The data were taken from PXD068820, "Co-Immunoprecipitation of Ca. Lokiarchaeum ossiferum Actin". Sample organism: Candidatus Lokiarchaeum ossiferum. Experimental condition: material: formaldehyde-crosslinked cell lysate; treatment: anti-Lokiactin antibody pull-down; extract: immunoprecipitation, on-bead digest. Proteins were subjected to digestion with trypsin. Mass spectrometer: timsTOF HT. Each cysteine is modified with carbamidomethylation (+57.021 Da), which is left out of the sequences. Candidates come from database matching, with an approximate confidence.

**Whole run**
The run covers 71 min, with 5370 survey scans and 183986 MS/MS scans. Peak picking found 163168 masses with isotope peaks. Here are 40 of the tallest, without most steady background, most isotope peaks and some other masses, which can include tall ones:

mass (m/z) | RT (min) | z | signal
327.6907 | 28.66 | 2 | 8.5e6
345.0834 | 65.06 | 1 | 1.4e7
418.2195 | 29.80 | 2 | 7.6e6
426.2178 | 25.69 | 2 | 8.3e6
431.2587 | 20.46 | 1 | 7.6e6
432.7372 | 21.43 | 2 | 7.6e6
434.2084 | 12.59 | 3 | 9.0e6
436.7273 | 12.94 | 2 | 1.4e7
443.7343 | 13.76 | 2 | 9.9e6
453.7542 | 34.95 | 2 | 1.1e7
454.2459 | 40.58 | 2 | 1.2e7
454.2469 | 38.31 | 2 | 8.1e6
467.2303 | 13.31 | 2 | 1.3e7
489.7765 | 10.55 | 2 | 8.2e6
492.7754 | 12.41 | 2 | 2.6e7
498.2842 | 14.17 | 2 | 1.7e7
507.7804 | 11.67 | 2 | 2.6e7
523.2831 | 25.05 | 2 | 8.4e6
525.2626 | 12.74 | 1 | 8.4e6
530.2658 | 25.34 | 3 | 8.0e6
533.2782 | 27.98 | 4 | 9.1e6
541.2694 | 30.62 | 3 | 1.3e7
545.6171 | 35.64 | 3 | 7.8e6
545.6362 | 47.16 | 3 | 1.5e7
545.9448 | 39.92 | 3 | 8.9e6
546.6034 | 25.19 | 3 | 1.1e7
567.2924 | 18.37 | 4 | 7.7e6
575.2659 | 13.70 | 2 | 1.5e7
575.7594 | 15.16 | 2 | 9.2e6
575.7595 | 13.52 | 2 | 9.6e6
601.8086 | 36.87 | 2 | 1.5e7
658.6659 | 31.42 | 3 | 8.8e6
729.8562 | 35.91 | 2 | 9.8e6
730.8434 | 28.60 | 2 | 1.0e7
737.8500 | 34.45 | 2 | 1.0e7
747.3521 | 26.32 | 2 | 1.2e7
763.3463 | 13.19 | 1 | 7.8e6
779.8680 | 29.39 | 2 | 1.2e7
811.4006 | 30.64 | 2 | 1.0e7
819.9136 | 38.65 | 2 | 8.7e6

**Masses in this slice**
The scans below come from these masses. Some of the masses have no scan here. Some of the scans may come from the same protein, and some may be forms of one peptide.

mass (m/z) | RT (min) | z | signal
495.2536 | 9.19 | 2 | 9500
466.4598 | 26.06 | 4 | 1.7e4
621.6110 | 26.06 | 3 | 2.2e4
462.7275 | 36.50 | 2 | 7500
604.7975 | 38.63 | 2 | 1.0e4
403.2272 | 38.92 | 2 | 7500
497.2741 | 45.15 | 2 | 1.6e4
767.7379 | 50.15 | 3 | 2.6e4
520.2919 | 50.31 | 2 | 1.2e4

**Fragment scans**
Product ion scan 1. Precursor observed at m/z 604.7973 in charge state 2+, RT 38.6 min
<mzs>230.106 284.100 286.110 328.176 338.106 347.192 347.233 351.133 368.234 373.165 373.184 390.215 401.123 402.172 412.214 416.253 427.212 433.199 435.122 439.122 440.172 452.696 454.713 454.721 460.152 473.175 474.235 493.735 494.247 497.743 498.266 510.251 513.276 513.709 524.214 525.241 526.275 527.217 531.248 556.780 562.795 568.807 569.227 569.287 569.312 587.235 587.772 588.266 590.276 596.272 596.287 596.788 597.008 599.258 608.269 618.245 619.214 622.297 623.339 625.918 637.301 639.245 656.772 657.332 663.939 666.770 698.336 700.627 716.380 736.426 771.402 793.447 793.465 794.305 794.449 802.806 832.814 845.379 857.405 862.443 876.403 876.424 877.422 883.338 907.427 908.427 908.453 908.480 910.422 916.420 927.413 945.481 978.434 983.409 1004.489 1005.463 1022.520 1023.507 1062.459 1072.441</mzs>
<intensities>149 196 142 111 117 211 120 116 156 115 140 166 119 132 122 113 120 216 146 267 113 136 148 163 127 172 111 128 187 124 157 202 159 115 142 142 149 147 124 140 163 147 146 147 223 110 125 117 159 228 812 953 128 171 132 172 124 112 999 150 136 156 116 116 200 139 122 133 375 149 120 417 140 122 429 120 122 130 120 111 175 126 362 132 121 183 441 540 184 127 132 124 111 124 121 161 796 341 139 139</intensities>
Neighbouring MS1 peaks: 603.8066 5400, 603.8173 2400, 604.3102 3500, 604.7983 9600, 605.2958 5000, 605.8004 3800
Peaks accounted for: 347.19 -> y3; 510.25 -> y4; 623.34 -> y5; 736.43 -> y6; 793.45 -> y7; 908.48 -> y8; 1022.52 -> y9; 473.18 -> b4; 1004.49 -> y9-H2O; 284.10 -> b2-NH3; 569.23 -> b5-NH3; 845.38 -> b7-NH3; 916.42 -> b8-NH3; 596.29 -> precursor-NH3²⁺; 596.79 -> precursor-NH3²⁺ isotope; 794.45 -> y7 isotope
Best candidate: WNDGIIYAEK (confidence 0.99)

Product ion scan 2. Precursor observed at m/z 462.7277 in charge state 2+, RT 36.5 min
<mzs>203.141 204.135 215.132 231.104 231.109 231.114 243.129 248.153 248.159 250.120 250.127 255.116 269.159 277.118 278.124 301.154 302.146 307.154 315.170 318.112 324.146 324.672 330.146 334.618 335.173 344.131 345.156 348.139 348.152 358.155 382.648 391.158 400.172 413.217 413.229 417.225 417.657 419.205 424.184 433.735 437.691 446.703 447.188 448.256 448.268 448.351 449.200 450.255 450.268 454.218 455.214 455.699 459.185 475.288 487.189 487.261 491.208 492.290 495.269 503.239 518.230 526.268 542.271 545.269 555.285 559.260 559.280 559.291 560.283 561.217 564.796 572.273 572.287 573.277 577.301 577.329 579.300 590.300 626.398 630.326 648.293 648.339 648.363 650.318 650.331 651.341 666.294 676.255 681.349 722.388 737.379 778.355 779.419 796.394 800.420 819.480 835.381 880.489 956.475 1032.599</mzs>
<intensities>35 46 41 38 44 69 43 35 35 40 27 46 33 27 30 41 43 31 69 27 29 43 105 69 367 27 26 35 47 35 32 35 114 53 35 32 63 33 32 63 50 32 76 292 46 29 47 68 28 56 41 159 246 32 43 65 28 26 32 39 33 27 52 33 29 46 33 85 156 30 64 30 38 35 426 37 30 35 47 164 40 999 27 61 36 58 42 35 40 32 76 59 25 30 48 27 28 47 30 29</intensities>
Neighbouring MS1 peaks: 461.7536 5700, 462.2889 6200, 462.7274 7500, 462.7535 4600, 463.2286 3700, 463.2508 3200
Peaks accounted for: 204.14 -> y2; 335.17 -> y3; 448.26 -> y4; 577.30 -> y5; 648.34 -> y6; 324.67 -> y6²⁺; 277.12 -> b2; 348.15 -> b3; 778.36 -> b7; 559.29 -> y5-H2O; 560.28 -> y5-NH3; 630.33 -> y6-H2O; 330.15 -> b3-H2O; 459.19 -> b4-H2O; 572.27 -> b5-H2O; 454.22 -> precursor-NH3²⁺
Best candidate: EFAELMGK (confidence 0.99)

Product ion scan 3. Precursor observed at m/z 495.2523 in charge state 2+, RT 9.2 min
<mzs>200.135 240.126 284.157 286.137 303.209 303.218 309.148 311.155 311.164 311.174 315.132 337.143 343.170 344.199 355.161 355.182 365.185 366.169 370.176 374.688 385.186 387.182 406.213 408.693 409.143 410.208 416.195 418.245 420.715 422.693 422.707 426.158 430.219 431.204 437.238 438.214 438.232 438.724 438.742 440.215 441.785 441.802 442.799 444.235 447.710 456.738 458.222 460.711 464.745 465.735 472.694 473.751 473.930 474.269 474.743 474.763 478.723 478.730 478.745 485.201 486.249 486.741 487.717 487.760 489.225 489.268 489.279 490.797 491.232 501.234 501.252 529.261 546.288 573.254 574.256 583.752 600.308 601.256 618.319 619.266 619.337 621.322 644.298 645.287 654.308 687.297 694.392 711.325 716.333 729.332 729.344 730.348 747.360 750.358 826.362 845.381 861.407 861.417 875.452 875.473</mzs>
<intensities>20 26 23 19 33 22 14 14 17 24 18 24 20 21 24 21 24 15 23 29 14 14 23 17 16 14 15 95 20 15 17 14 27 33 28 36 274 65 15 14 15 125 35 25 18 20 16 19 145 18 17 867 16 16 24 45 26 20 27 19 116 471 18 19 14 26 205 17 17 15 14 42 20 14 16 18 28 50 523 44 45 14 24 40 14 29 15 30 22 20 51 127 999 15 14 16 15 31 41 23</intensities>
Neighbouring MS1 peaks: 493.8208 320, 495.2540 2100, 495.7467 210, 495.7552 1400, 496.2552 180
Peaks accounted for: 303.22 -> y2; 418.25 -> y3; 489.28 -> y4; 618.32 -> y5; 747.36 -> y6; 875.45 -> y7; 438.23 -> y7²⁺; 501.23 -> b4; 687.30 -> b6; 600.31 -> y5-H2O; 729.34 -> y6-H2O; 730.35 -> y6-NH3; 365.19 -> y6-H2O²⁺; 355.16 -> b3-NH3; 826.36 -> b7-NH3; 344.20 -> a3; 486.25 -> precursor-H2O²⁺; 486.74 -> precursor-NH3²⁺; 343.17 -> internal ADR; 458.22 -> internal KEEA
Best candidate: (+43.01)-AKEEADRK (confidence 0.90)

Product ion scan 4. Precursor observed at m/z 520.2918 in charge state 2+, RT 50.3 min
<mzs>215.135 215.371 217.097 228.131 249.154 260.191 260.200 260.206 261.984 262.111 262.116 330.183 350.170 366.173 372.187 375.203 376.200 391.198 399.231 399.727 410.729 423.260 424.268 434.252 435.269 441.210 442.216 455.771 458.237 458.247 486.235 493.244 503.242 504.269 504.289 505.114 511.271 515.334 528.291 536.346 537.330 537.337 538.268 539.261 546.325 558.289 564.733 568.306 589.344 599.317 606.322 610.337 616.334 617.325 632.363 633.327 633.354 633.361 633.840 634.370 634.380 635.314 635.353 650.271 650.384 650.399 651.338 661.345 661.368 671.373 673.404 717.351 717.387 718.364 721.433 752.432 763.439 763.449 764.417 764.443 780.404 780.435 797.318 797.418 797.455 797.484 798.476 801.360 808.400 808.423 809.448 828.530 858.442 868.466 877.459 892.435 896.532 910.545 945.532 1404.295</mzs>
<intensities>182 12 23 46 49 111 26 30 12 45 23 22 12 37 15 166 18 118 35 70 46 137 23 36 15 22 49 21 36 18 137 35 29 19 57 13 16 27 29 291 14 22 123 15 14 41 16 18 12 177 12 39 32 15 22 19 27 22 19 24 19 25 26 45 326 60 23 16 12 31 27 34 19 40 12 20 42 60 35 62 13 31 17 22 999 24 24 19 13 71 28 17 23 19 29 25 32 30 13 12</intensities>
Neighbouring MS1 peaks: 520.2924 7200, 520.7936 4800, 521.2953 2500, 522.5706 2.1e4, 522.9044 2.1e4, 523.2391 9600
Peaks accounted for: 260.20 -> y2; 423.26 -> y3; 536.35 -> y4; 650.38 -> y5; 797.46 -> y6; 399.23 -> y6²⁺; 910.55 -> y7; 455.77 -> y7²⁺; 617.33 -> b5; 780.40 -> b6; 633.36 -> y5-NH3; 780.44 -> y6-NH3; 372.19 -> b3-H2O; 486.24 -> b4-H2O; 599.32 -> b5-H2O; 215.14 -> a2; 375.20 -> internal IFN; 391.20 -> internal NLY; 538.27 -> internal FNLY
Best candidate: EIFNLYLK (confidence 0.95)

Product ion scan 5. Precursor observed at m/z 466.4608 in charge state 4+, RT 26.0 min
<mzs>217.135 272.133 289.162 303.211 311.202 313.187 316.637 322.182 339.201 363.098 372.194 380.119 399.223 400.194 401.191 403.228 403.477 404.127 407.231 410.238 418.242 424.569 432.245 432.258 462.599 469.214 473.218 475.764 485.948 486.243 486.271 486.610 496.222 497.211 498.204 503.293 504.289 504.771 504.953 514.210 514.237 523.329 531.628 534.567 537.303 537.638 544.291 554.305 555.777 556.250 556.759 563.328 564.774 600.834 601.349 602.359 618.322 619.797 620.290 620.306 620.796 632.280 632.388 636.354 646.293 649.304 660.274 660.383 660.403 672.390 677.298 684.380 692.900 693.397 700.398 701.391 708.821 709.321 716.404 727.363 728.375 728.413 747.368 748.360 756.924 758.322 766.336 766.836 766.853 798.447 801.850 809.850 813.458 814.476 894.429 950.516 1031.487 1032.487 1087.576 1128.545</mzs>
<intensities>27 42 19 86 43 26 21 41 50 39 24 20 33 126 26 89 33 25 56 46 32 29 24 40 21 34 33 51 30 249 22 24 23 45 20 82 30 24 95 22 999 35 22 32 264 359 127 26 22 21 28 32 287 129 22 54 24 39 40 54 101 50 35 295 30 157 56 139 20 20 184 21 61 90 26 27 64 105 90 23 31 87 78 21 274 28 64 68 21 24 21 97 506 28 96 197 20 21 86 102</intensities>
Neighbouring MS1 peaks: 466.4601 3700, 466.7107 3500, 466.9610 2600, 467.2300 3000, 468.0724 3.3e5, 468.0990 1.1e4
Peaks accounted for: 303.21 -> y2; 418.24 -> y3; 618.32 -> y5; 747.37 -> y6; 894.43 -> y7; 1031.49 -> y8; 1128.55 -> y9; 564.77 -> y9²⁺; 708.82 -> y11²⁺; 766.34 -> y12²⁺; 809.85 -> y13²⁺; 555.78 -> y9-H2O²⁺; 619.80 -> y10-H2O²⁺; 620.29 -> y10-NH3²⁺; 217.14 -> a2; 709.32 -> y11²⁺ isotope; 766.84 -> y12²⁺ isotope; 1032.49 -> y8 isotope
Best candidate: MISDCQPHFEEADRK (confidence 0.90)

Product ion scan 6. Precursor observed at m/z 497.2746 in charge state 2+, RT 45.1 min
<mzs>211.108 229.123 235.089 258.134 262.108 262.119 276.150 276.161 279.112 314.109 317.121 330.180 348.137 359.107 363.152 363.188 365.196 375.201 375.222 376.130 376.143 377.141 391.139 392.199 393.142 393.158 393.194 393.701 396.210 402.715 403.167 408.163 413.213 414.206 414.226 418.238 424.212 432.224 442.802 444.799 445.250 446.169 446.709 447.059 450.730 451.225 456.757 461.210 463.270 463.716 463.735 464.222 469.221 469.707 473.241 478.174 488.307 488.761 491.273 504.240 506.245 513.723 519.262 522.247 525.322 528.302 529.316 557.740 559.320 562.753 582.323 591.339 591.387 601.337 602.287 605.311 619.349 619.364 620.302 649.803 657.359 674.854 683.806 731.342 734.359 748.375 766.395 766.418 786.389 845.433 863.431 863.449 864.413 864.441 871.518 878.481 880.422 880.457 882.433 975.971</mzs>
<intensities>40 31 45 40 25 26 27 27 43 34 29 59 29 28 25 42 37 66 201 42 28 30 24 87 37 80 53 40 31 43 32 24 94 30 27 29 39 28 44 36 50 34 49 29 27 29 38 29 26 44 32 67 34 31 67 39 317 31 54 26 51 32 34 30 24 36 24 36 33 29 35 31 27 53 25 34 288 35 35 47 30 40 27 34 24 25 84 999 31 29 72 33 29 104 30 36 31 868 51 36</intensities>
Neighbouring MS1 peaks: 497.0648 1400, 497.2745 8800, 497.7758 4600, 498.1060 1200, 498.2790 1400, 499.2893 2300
Peaks accounted for: 375.22 -> y3; 488.31 -> y4; 619.35 -> y5; 766.42 -> y6; 880.46 -> y7; 375.20 -> b3; 506.25 -> b4; 601.34 -> y5-H2O; 863.43 -> y7-NH3; 432.22 -> y7-NH3²⁺; 211.11 -> b2-NH3; 488.76 -> precursor-NH3²⁺; 262.12 -> internal NF; 392.20 -> internal FMI; 393.16 -> internal NFM; 473.24 -> internal MIVE
Best candidate: INFMIVEK (confidence 0.99)

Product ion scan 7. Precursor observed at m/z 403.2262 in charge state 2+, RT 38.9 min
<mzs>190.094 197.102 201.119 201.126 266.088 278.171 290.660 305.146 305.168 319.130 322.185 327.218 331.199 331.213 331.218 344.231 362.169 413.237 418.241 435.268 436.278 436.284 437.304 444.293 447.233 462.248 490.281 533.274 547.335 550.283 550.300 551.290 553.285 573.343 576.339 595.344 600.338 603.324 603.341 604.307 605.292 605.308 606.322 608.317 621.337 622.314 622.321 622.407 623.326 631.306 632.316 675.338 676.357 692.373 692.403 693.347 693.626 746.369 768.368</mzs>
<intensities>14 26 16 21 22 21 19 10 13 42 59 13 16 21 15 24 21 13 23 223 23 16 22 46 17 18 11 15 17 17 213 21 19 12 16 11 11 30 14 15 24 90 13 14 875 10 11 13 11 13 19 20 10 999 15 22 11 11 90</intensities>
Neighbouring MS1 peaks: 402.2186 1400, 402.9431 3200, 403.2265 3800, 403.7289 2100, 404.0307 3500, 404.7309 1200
Peaks accounted for: 322.19 -> y2; 435.27 -> y3; 550.30 -> y4; 621.34 -> y5; 692.37 -> y6; 418.24 -> y3-NH3; 533.27 -> y4-NH3; 603.32 -> y5-H2O; 604.31 -> y5-NH3; 675.34 -> y6-NH3
Best candidate: LAADLFR (confidence 0.90)

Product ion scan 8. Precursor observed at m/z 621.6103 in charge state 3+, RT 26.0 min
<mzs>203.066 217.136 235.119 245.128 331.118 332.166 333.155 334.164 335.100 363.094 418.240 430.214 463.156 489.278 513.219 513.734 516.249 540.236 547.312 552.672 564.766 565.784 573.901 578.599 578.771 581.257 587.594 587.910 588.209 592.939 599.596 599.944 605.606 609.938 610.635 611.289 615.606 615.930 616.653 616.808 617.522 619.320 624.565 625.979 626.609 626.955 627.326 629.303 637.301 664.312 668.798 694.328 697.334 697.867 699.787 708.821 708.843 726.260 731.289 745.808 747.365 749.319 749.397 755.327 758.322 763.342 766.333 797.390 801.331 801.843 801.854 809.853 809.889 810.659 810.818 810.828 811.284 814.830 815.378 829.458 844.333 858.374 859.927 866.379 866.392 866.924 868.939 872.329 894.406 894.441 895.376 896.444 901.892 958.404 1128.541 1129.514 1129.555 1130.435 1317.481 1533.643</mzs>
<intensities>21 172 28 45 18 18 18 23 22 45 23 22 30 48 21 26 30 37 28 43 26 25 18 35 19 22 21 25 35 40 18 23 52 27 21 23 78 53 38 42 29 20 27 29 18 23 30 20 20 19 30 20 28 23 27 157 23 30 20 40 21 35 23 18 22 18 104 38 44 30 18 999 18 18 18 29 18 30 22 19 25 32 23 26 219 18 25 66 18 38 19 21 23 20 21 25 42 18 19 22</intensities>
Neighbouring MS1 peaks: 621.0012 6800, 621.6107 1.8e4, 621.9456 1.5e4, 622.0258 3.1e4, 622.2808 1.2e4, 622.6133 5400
The same neutral mass as scan 5, at another charge and at about the same time. The peaks in common include that scan's y3, y6, y7, y9, y11²⁺, y12²⁺ and y13²⁺.
Peaks accounted for: 418.24 -> y3; 489.28 -> y4; 747.37 -> y6; 894.44 -> y7; 516.25 -> y8²⁺; 1128.54 -> y9; 708.82 -> y11²⁺; 766.33 -> y12²⁺; 809.85 -> y13²⁺; 540.24 -> y13³⁺; 866.39 -> y14²⁺; 245.13 -> b2; 332.17 -> b3; 801.33 -> y13-NH3²⁺; 217.14 -> a2; 615.61 -> precursor-H2O³⁺; 615.93 -> precursor-NH3³⁺; 203.07 -> internal SD; 235.12 -> internal PH; 363.09 -> internal SDC
Best candidate: MISDCQPHFEEADRK (confidence 0.99)

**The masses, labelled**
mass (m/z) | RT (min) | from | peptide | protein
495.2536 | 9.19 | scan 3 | (+43.01)-AKEEADRK | Uncharacterized protein (A0ABY6HZ82)
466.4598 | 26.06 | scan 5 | MISDCQPHFEEADRK | Uncharacterized protein (A0ABY6HZ82)
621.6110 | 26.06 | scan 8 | MISDCQPHFEEADRK | Uncharacterized protein (A0ABY6HZ82)
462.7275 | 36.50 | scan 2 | EFAELMGK | Uncharacterized protein (A0ABY6HZ82)
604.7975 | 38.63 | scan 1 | WNDGIIYAEK | Uncharacterized protein (A0ABY6HZ82)
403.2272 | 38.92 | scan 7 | LAADLFR | Uncharacterized protein (A0ABY6HZ82)
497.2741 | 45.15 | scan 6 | INFMIVEK | Uncharacterized protein (A0ABY6HZ82)
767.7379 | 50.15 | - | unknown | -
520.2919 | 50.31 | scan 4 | EIFNLYLK | Uncharacterized protein (A0ABY6HZ82)

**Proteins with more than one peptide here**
- Scans 1, 2, 3, 4, 5, 6, 7 and 8: 7 peptides of Uncharacterized protein (NEF87_005119, A0ABY6HZ82). These scans cover residues 7-14, 40-55, 67-73 and 84-116 of its 374 residues.